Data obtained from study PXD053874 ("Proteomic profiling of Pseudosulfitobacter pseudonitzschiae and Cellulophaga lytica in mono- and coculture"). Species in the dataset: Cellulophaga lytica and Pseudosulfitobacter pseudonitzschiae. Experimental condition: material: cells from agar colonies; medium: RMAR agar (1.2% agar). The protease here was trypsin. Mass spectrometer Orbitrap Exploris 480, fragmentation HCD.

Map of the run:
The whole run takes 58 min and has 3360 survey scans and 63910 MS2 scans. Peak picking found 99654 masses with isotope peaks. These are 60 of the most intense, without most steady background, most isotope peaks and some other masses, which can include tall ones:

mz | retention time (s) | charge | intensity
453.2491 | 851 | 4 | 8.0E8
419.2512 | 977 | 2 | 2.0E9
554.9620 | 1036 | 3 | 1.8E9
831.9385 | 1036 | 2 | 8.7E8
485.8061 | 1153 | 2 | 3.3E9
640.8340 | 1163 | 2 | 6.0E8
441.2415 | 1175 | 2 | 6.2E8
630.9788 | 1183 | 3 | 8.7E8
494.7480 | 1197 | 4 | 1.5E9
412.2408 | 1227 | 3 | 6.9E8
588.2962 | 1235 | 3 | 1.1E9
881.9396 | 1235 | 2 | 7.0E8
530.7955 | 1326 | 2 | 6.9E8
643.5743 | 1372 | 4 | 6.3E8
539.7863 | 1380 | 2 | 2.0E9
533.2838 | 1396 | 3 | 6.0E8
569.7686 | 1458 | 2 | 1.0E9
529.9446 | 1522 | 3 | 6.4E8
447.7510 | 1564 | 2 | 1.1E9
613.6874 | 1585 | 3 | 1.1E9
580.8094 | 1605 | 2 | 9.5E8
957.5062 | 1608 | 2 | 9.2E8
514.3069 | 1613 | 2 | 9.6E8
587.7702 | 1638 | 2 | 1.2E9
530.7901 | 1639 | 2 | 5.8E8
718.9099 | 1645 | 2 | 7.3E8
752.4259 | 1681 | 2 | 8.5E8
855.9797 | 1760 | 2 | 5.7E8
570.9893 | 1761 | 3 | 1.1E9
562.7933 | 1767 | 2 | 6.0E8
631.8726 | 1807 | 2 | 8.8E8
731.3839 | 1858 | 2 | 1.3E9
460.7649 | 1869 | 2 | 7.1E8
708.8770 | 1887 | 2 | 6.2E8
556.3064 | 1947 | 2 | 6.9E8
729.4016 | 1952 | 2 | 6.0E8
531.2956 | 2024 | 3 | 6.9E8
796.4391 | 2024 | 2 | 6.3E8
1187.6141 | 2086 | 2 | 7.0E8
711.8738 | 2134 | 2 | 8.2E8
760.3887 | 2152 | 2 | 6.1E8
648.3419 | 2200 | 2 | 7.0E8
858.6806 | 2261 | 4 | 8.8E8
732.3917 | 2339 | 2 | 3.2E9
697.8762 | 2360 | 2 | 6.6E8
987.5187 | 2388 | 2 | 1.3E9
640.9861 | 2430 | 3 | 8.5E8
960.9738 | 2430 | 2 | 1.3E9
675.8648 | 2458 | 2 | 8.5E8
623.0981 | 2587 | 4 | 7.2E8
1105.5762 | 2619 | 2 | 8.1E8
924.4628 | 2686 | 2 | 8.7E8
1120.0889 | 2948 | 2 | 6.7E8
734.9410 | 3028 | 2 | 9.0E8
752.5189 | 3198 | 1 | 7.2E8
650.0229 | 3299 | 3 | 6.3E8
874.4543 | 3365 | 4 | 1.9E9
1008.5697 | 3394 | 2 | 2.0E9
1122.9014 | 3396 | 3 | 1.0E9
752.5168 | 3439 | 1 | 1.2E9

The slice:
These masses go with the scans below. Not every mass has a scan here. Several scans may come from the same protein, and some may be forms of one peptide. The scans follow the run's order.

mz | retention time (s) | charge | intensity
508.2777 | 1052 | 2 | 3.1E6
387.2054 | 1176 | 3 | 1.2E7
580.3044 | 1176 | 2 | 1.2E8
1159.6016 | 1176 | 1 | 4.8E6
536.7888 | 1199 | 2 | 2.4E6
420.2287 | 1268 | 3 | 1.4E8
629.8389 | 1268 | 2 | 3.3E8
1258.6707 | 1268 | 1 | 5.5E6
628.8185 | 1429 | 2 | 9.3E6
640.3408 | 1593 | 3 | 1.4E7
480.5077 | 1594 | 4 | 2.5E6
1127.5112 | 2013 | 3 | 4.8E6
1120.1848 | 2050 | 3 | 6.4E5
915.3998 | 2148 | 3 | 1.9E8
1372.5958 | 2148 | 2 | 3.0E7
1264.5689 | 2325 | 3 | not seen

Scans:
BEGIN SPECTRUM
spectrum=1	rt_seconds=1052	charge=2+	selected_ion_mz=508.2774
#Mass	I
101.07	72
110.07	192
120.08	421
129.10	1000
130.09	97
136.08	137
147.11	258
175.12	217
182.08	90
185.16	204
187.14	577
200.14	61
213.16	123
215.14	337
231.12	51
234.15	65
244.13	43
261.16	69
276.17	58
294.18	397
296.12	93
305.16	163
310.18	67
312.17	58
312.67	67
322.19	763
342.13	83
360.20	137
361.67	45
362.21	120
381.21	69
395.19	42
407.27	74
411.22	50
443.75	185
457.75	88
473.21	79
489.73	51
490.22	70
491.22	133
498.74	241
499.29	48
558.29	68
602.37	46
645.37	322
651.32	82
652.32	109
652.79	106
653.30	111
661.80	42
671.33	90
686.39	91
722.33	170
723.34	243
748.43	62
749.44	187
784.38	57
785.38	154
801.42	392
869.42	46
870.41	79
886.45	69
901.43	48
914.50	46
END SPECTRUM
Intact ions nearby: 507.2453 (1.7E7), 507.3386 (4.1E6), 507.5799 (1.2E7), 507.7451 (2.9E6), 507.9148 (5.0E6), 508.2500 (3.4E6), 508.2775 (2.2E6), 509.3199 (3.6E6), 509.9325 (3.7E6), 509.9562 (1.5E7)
Fragment ions: y1 +K = 147.11, y2 +Y = 310.18, y3 +T = 411.22, y4 +F = 558.29, y5 +K = 686.39, y6 +D = 801.42, y7 +L = 914.50, y7 2+ = 457.75, b2 +TL = 215.14, y1-H2O = 129.10, y1-NH3 = 130.09, y6-NH3 = 784.38, a2 = 187.14, immonium F = 120.08, immonium Y = 136.08
Assignment: TLDKFTYK
Posterior probability: 0.99
Protein: TonB-dependent receptor plug (Celly_0153, F0RGG3)

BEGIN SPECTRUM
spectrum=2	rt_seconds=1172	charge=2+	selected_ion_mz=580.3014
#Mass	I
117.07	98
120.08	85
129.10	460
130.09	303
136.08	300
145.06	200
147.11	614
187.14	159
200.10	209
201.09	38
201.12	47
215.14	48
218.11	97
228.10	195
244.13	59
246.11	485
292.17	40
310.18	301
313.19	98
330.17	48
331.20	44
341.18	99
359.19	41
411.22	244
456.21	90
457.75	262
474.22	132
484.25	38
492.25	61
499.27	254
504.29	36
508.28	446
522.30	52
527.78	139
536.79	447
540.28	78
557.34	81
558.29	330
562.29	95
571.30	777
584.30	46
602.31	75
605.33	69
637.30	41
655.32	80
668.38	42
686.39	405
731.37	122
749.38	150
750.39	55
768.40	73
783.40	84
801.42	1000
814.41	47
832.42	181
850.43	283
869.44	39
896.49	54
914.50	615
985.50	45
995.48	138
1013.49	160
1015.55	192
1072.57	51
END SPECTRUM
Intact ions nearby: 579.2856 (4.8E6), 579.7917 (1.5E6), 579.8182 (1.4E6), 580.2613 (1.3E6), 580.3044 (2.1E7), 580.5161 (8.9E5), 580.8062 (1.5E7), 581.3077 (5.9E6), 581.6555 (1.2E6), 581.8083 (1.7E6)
Against scan 1, this peptide measures about 144.05 Da heavier. The peaks in common include that scan's y1, y2, y3, y4, y5, y6, y7 and y7 2+. Moved by the same mass: scan 1's b2 to 359.19 (b4 here).
Fragment ions: y1 +K = 147.11, y2 +Y = 310.18, y3 +T = 411.22, y4 +F = 558.29, y5 +K = 686.39, y6 +D = 801.42, y7 +L = 914.50, y7 2+ = 457.75, y8 +T = 1015.55, y8 2+ = 508.28, y9 +G = 1072.57, y9 2+ = 536.79, b2 +SG = 145.06, b3 +T = 246.11, b4 +L = 359.19, b5 +D = 474.22, b6 +K = 602.31, b7 +F = 749.38, b8 +T = 850.43, b9 +Y = 1013.49, y1-H2O = 129.10, y1-NH3 = 130.09, y2-H2O = 292.17, y4-H2O = 540.28, y5-H2O = 668.38, y6-H2O = 783.40, y7-H2O = 896.49, y8-H2O 2+ = 499.27, y9-H2O 2+ = 527.78, b3-H2O = 228.10, b4-H2O = 341.18, b5-H2O = 456.21, b6-H2O = 584.30, b7-H2O = 731.37, b8-H2O = 832.42, b9-H2O = 995.48, a2 = 117.07, a3 = 218.11, a4 = 331.20, a9 = 985.50, parent-H2O 2+ = 571.30, int TL-CO = 187.14, int TL = 215.14, int DK = 244.13, int TLD = 330.17, int DKFT = 492.25, int LDKF = 504.29, immonium F = 120.08, immonium Y = 136.08
Assignment: SGTLDKFTYK
Posterior probability: 0.90
Protein: TonB-dependent receptor plug (Celly_0153, F0RGG3)

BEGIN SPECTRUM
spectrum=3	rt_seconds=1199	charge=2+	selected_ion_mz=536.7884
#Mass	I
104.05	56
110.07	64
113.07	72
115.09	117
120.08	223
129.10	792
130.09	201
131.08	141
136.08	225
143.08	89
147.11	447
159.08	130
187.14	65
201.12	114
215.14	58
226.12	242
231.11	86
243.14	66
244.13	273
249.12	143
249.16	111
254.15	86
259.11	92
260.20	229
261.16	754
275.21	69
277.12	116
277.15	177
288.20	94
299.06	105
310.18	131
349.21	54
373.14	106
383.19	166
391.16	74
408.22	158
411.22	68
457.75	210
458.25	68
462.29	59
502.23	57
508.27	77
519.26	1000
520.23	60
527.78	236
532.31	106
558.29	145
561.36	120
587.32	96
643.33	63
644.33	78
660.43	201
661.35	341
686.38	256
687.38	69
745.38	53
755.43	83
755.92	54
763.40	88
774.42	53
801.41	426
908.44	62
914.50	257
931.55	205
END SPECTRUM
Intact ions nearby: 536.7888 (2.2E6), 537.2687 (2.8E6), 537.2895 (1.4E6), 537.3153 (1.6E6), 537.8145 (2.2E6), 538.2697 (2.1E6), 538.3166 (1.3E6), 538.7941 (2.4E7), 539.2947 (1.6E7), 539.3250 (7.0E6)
Compared with scan 1, this peptide measures about 57.02 Da heavier. The peaks in common include scan 1's y1, y2, y3, y4, y5, y6, y7 and y7 2+.
Fragment ions: y1 +K = 147.11, y2 +Y = 310.18, y3 +T = 411.22, y4 +F = 558.29, y5 +K = 686.38, y6 +D = 801.41, y7 +L = 914.50, y7 2+ = 457.75, b2 +GT = 159.08, b7 = 763.40, y1-H2O = 129.10, y1-NH3 = 130.09, b3-H2O = 254.15, b7-H2O = 745.38, a2 = 131.08, parent-H2O 2+ = 527.78, immonium F = 120.08, immonium Y = 136.08
Assignment: GTLDKFTYK
Posterior probability: 0.99
Protein: TonB-dependent receptor plug (Celly_0153, F0RGG3)

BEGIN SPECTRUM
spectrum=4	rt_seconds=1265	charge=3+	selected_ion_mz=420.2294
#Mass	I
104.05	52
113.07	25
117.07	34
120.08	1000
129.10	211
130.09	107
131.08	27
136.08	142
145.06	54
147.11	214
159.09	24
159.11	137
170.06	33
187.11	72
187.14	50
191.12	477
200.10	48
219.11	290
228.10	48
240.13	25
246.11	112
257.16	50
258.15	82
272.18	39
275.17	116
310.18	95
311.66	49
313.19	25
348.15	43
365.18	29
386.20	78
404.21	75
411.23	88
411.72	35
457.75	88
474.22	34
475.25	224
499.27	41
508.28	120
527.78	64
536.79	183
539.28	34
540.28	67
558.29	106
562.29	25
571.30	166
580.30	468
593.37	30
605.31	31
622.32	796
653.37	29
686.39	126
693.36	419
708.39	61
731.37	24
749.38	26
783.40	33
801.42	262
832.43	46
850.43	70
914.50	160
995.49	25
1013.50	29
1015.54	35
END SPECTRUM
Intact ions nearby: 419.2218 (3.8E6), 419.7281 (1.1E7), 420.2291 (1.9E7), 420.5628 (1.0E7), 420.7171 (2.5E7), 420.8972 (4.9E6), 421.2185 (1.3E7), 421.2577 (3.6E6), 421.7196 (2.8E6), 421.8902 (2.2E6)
Relative to scan 2, the neutral mass is about 99.08 Da heavier. The peaks in common include that scan's y4, y5, y6, y7, y7 2+, y8, y8 2+ and y9 2+.
Fragment ions: y1 +K = 147.11, y2 +Y = 310.18, y3 +T = 411.23, y4 +F = 558.29, y5 +K = 686.39, y6 +D = 801.42, y7 +L = 914.50, y7 2+ = 457.75, y8 +T = 1015.54, y8 2+ = 508.28, y9 2+ +G = 536.79, y10 2+ +S = 580.30, b2 +VS = 187.11, b9 2+ = 475.25, y1-H2O = 129.10, y1-NH3 = 130.09, y4-H2O = 540.28, y6-H2O = 783.40, y8-H2O 2+ = 499.27, y9-H2O 2+ = 527.78, y10-H2O 2+ = 571.30, a2 = 159.11, int SG-CO = 117.07, int SG = 145.06, int SGT-H2O = 228.10, int SGT = 246.11, immonium F = 120.08, immonium Y = 136.08
Assignment: VSGTLDKFTYK
Posterior probability: 0.99
Protein: TonB-dependent receptor plug (Celly_0153, F0RGG3)

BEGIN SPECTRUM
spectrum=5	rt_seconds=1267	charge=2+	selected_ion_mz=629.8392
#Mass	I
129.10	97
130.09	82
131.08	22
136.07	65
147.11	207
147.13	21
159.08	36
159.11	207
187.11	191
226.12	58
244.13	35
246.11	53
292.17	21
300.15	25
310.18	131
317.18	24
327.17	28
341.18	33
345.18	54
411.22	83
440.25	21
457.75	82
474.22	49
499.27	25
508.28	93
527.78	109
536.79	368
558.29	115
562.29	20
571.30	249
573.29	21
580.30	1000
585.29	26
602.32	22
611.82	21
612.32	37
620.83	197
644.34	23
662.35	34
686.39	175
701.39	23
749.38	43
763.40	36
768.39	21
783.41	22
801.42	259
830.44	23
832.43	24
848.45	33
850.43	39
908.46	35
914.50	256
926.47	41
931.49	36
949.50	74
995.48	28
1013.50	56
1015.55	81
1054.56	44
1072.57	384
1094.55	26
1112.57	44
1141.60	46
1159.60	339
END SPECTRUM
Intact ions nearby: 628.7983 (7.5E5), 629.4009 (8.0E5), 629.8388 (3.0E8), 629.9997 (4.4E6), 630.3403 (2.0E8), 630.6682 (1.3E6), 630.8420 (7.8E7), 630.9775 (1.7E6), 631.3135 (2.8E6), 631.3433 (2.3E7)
Same neutral mass as scan 4, at another charge and at about the same time. The peaks in common include scan 4's y5, y6, y7, y7 2+, y8, y8 2+, y9 2+ and y10 2+.
Fragment ions: y1 +K = 147.11, y2 +Y = 310.18, y3 +T = 411.22, y4 +F = 558.29, y5 +K = 686.39, y6 +D = 801.42, y7 +L = 914.50, y7 2+ = 457.75, y8 +T = 1015.55, y8 2+ = 508.28, y9 +G = 1072.57, y9 2+ = 536.79, y10 +S = 1159.60, y10 2+ = 580.30, b2 +VS = 187.11, b3 +G = 244.13, b4 +T = 345.18, b6 +LD = 573.29, b7 +K = 701.39, b8 +F = 848.45, b9 +T = 949.50, b10 +Y = 1112.57, y1-H2O = 129.10, y1-NH3 = 130.09, y2-H2O = 292.17, y6-H2O = 783.41, y8-H2O 2+ = 499.27, y9-H2O = 1054.56, y9-H2O 2+ = 527.78, y10-H2O = 1141.60, y10-H2O 2+ = 571.30, b3-H2O = 226.12, b4-H2O = 327.17, b5-H2O = 440.25, b8-H2O = 830.44, b9-H2O = 931.49, b10-H2O = 1094.55, a2 = 159.11, a4 = 317.18, parent-H2O 2+ = 620.83, int GT-CO = 131.08, int GT = 159.08, int SGT = 246.11, immonium Y = 136.07
Assignment: VSGTLDKFTYK
Posterior probability: 0.99
Protein: TonB-dependent receptor plug (Celly_0153, F0RGG3)

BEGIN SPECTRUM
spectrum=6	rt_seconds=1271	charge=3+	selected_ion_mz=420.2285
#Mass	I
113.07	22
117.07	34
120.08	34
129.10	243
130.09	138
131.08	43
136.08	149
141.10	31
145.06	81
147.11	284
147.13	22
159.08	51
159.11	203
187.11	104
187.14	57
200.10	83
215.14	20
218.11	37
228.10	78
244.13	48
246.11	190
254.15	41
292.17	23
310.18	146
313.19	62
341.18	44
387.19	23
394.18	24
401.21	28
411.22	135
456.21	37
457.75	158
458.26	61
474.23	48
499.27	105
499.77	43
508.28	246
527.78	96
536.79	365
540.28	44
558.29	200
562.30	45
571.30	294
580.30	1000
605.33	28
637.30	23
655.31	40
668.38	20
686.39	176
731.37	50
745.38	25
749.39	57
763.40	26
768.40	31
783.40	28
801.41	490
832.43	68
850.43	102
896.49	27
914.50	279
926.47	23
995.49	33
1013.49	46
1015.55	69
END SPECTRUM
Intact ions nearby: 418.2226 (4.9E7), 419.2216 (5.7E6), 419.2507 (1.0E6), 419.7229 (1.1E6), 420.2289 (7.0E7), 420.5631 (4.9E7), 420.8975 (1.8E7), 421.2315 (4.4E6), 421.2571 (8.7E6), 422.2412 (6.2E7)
Same neutral mass as scan 5, at another charge and at about the same time. Recurring here: that scan's y5, y6, y7, y7 2+, y8, y8 2+, y9 2+ and y10 2+.
Fragment ions: y1 +K = 147.11, y2 +Y = 310.18, y3 +T = 411.22, y4 +F = 558.29, y5 +K = 686.39, y6 +D = 801.41, y6 2+ = 401.21, y7 +L = 914.50, y7 2+ = 457.75, y8 +T = 1015.55, y8 2+ = 508.28, y9 2+ +G = 536.79, y10 2+ +S = 580.30, b2 +VS = 187.11, b3 +G = 244.13, b5 +TL = 458.26, y1-H2O = 129.10, y1-NH3 = 130.09, y2-H2O = 292.17, y4-H2O = 540.28, y5-H2O = 668.38, y6-H2O = 783.40, y7-H2O = 896.49, y8-H2O 2+ = 499.27, y9-H2O 2+ = 527.78, y10-H2O 2+ = 571.30, a2 = 159.11, int SG-CO = 117.07, int GT-CO = 131.08, int SG = 145.06, int GT = 159.08, int TL-CO = 187.14, int TL = 215.14, int SGT-H2O = 228.10, int SGT = 246.11, int GTLD = 387.19, immonium F = 120.08, immonium Y = 136.08
Assignment: VSGTLDKFTYK
Posterior probability: 0.99
Protein: TonB-dependent receptor plug (Celly_0153, F0RGG3)

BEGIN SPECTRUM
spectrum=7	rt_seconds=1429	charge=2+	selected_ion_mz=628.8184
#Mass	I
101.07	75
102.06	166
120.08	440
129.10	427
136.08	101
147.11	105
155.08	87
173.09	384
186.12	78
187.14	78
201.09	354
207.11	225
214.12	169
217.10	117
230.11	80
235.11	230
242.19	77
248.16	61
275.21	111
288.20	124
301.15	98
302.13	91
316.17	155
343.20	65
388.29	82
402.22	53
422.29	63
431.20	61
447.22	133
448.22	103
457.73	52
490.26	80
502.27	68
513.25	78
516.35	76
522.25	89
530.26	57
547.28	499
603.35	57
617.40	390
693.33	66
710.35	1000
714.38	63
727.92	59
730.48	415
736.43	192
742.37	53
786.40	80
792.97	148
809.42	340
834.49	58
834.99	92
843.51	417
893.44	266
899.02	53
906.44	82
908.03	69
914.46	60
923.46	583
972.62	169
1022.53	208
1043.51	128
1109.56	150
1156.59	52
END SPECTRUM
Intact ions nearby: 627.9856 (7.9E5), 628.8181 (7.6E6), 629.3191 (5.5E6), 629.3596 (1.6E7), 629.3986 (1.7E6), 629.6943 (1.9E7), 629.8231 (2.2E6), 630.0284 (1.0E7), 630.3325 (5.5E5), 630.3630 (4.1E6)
Fragment ions: y1 +K = 147.11, y2 +T = 248.16, y4 +NQ = 490.26, y7 +VYG = 809.42, y8 +N = 923.46, y9 +V = 1022.53, y10 +S = 1109.56, b2 +FS = 235.11, b4 +VN = 448.22, b5 +V = 547.28, b6 +Y = 710.35, y1-H2O = 129.10, y8-NH3 = 906.44, b2-H2O = 217.10, b3-H2O = 316.17, b4-NH3 = 431.20, b5-NH3 = 530.26, b6-NH3 = 693.33, a2 = 207.11, int VN-CO = 186.12, int VN = 214.12, int QT = 230.11, int SVN = 301.15, immonium Q = 101.07, immonium F = 120.08, immonium Y = 136.08
Assignment: FSVNVYGNQTK
Posterior probability: 0.99
Protein: TonB-dependent receptor plug (Celly_0153, F0RGG3)
Likely also present: AETLKDQQELITQLKK, 3+, precursor 629.36. Ions: b2 = 201.09, y2 = 275.21, b3 = 302.13, y3 = 388.29, y4 = 516.35, y5 = 617.40, y6 = 730.48, b7 = 786.40, b8 = 914.46, b9 = 1043.51, b10 = 1156.59

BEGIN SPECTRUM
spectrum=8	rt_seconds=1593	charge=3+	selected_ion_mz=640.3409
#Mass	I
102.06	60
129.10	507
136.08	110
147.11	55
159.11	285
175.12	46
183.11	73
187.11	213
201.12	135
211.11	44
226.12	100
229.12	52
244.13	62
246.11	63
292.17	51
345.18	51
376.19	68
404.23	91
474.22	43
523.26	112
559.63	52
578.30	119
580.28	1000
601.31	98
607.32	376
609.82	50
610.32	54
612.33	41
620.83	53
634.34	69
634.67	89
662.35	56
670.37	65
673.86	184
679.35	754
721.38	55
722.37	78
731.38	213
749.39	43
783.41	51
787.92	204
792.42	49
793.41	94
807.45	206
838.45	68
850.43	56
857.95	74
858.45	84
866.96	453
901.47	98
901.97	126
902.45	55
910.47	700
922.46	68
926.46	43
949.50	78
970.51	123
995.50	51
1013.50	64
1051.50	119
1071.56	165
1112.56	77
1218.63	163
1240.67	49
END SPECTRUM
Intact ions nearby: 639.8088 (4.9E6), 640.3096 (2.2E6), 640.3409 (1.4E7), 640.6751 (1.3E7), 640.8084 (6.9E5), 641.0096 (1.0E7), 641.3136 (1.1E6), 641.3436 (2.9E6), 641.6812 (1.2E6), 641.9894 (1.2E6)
Compared with scan 4, this peptide measures about 660.33 Da heavier. Shared peaks include scan 4's b2. Shifted by that mass, divided by the ion's charge: that scan's y1 to 807.45 (y7 here), y2 to 970.51 (y8 here), y3 to 1071.56 (y9 here), y4 to 1218.63 (y10 here), y7 2+ to 787.92 (y13 2+ here).
Fragment ions: y1 +R = 175.12, y3 +SN = 376.19, y4 +F = 523.26, y5 +G = 580.28, y6 +V = 679.35, y7 +K = 807.45, y7 2+ = 404.23, y8 +Y = 970.51, y9 +T = 1071.56, y10 +F = 1218.63, y10 2+ = 609.82, y11 2+ +K = 673.86, y12 2+ +D = 731.38, y13 2+ +L = 787.92, y14 2+ +T = 838.45, y15 2+ +G = 866.96, y15 3+ = 578.30, y16 2+ +S = 910.47, y16 3+ = 607.32, b2 +VS = 187.11, b3 +G = 244.13, b4 +T = 345.18, b9 = 949.50, b10 +Y = 1112.56, b11 +K = 1240.67, b11 2+ = 620.83, b12 2+ +V = 670.37, y12-H2O 2+ = 722.37, y15-H2O 2+ = 857.95, y15-NH3 2+ = 858.45, y16-H2O 2+ = 901.47, b3-H2O = 226.12, a2 = 159.11, parent-H2O 3+ = 634.34, parent-NH3 3+ = 634.67, int LD-CO = 201.12, int LD = 229.12, int SGT = 246.11, int YK = 292.17, immonium Y = 136.08, y10 2+ isotope = 610.32, y16-H2O 2+ isotope = 901.97
Assignment: VSGTLDKFTYKVGFSNR
Posterior probability: 0.99
Protein: TonB-dependent receptor plug (Celly_0153, F0RGG3)

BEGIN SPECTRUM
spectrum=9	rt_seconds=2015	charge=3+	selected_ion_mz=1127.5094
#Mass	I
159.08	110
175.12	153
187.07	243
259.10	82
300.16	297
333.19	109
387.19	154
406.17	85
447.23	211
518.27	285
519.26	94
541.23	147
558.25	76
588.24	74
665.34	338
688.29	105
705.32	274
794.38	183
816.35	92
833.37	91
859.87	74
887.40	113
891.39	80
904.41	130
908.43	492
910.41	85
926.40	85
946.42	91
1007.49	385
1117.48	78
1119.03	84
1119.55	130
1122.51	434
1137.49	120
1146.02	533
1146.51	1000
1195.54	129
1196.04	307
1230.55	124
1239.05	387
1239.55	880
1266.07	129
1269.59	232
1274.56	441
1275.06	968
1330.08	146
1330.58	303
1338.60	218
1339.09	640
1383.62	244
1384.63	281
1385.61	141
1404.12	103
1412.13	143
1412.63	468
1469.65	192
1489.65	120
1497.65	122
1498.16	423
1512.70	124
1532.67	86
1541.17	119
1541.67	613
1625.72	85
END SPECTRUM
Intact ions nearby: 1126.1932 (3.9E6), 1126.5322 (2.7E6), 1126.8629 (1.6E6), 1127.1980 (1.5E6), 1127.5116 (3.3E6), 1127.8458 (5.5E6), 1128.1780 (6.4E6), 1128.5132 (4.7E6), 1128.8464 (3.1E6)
Fragment ions: -
Assignment: unidentified

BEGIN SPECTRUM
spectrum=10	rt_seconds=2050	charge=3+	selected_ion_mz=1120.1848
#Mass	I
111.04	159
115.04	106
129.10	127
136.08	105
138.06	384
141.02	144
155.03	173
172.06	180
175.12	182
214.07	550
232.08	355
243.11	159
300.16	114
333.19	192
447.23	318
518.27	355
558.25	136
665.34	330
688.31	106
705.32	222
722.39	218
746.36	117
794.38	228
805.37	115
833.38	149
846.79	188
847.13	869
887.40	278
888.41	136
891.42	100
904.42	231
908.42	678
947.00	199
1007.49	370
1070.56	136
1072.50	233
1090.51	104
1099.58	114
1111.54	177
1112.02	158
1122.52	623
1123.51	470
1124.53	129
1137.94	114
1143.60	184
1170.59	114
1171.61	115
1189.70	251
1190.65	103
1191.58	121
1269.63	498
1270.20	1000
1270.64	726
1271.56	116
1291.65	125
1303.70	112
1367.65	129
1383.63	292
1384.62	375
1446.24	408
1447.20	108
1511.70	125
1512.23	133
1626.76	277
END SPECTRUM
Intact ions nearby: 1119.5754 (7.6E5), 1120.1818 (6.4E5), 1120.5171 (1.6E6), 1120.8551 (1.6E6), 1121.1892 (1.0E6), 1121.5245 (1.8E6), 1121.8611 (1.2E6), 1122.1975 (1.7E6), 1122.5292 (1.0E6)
Fragment ions: y1 +R = 175.12, y3 +SA = 333.19, y4 +N = 447.23, y5 +A = 518.27, y6 +F = 665.34, y7 +E = 794.38, y8 +N = 908.42, y9 +V = 1007.49, y10 +D = 1122.52, y12 +NF = 1383.63, y13 +Q = 1511.70, b3 +DAI = 300.16, b6 +SGN = 558.25, b7 +F = 705.32, b8 +Q = 833.38, b9 +A = 904.42, b9-NH3 = 887.40, b11-H2O = 1072.50
Assignment: DAISGNFQASVGTNQTAANQNFDVNEFANSAR
Posterior probability: 0.99
Protein: TonB-dependent receptor plug (Celly_0153, F0RGG3)

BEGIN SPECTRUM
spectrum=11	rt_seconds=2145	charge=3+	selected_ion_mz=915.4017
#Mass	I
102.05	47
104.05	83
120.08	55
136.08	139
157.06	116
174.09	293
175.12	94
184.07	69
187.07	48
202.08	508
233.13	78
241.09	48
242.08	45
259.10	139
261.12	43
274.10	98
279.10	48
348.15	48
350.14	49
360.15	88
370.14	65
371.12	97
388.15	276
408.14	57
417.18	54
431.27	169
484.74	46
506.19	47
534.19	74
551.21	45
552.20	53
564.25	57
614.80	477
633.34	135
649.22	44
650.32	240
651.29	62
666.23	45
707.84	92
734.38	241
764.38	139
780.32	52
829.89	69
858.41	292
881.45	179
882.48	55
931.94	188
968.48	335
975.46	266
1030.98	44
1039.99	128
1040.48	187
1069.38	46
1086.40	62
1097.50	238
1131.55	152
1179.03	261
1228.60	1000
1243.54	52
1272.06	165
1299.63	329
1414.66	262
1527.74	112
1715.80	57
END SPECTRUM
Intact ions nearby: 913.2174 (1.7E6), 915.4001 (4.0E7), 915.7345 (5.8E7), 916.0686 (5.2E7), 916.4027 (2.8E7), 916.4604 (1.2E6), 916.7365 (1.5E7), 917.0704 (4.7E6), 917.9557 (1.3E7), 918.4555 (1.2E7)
Fragment ions: y1 +R = 175.12, y3 +QK = 431.27, y5 +SD = 633.34, y6 +T = 734.38, y7 +F = 881.45, y8 +S = 968.48, y8 2+ = 484.74, y9 +Y = 1131.55, y10 +P = 1228.60, y10 2+ = 614.80, y11 +A = 1299.63, y11 2+ = 650.32, y12 +D = 1414.66, y12 2+ = 707.84, y13 +L = 1527.74, y13 2+ = 764.38, y14 2+ +M = 829.89, y15 +G = 1715.80, y15 2+ = 858.41, y16 2+ +F = 931.94, y17 2+ +S = 975.46, y18 2+ +E = 1039.99, y19 2+ +D = 1097.50, y20 2+ +Y = 1179.03, y21 2+ +E = 1243.54, y22 2+ +G = 1272.06, b2 +NS = 202.08, b3 +G = 259.10, b4 +E = 388.15, b5 +Y = 551.21, b10 = 1086.40, y18-H2O 2+ = 1030.98, b2-H2O = 184.07, b3-H2O = 241.09, b3-NH3 = 242.08, b4-H2O = 370.14, b4-NH3 = 371.12, b10-NH3 = 1069.38, a2 = 174.09, a4 = 360.15, int GE = 187.07, int PY-CO = 233.13, int PY = 261.12, int SGE = 274.10, int YD = 279.10, int PYS = 348.15, int GEY = 350.14, int EYD = 408.14, int GMLD = 417.18, immonium E = 102.05, immonium M = 104.05, immonium F = 120.08, immonium Y = 136.08
Assignment: NSGEYDESFGMLDAPYSFTSDQKR
Posterior probability: 0.99
Protein: TonB-dependent receptor plug (Celly_0153, F0RGG3)

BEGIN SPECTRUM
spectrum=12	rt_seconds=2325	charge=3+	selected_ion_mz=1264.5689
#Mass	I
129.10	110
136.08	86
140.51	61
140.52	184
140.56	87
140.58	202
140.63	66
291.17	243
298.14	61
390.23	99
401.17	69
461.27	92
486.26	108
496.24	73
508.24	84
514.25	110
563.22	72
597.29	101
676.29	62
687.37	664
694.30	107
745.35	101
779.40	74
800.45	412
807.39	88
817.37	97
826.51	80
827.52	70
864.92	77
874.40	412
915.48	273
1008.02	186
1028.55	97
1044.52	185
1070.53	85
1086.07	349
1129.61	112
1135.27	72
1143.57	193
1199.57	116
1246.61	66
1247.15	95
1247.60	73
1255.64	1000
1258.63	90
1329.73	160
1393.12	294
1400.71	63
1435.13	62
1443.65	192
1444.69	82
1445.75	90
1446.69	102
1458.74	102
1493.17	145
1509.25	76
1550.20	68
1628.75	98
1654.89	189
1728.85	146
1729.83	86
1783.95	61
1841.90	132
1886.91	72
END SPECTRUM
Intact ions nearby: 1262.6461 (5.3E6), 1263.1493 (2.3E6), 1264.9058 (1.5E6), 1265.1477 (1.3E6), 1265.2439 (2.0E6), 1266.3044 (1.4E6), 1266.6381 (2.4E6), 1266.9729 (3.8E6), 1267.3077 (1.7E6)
Fragment ions: y4 = 496.24, y5 +T = 597.29, y7 +GY = 817.37, y9 +NL = 1044.52, y10 +V = 1143.57, y13 +STD = 1446.69, y24 2+ = 1393.12, y25 2+ +T = 1443.65, y26 2+ +V = 1493.17, y29 2+ +SAI = 1628.75, b7 = 694.30, b8 +I = 807.39, y1-H2O = 129.10, y9-NH3 2+ = 514.25, y25-NH3 2+ = 1435.13, b7-H2O = 676.29, a8 = 779.40, immonium Y = 136.08
Assignment: YSDGLSAIVTPENEKDDFSNYSTDVNLGYTFSDK
Posterior probability: 0.90
Protein: TonB-dependent receptor plug (Celly_0153, F0RGG3)

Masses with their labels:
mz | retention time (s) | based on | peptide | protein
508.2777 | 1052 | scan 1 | TLDKFTYK | TonB-dependent receptor plug (F0RGG3)
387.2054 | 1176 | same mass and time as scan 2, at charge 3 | SGTLDKFTYK | TonB-dependent receptor plug (F0RGG3)
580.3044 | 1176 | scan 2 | SGTLDKFTYK | TonB-dependent receptor plug (F0RGG3)
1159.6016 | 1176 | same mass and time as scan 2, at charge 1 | SGTLDKFTYK | TonB-dependent receptor plug (F0RGG3)
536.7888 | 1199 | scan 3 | GTLDKFTYK | TonB-dependent receptor plug (F0RGG3)
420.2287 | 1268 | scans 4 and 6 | VSGTLDKFTYK | TonB-dependent receptor plug (F0RGG3)
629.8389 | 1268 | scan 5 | VSGTLDKFTYK | TonB-dependent receptor plug (F0RGG3)
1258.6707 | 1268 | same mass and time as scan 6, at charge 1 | VSGTLDKFTYK | TonB-dependent receptor plug (F0RGG3)
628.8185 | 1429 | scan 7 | FSVNVYGNQTK | TonB-dependent receptor plug (F0RGG3)
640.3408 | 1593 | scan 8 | VSGTLDKFTYKVGFSNR | TonB-dependent receptor plug (F0RGG3)
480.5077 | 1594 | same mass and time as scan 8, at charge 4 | VSGTLDKFTYKVGFSNR | TonB-dependent receptor plug (F0RGG3)
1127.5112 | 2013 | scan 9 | unknown | -
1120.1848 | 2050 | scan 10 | DAISGNFQASVGTNQTAANQNFDVNEFANSAR | TonB-dependent receptor plug (F0RGG3)
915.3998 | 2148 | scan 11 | NSGEYDESFGMLDAPYSFTSDQKR | TonB-dependent receptor plug (F0RGG3)
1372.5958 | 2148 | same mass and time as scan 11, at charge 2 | NSGEYDESFGMLDAPYSFTSDQKR | TonB-dependent receptor plug (F0RGG3)
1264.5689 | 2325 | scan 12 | YSDGLSAIVTPENEKDDFSNYSTDVNLGYTFSDK | TonB-dependent receptor plug (F0RGG3)

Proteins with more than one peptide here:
- Scans 1, 2, 3, 4, 5, 6, 7, 8, 10, 11 and 12: 9 peptides of TonB-dependent receptor plug (Celly_0153, F0RGG3). These scans cover residues 166-283 of its 621 residues.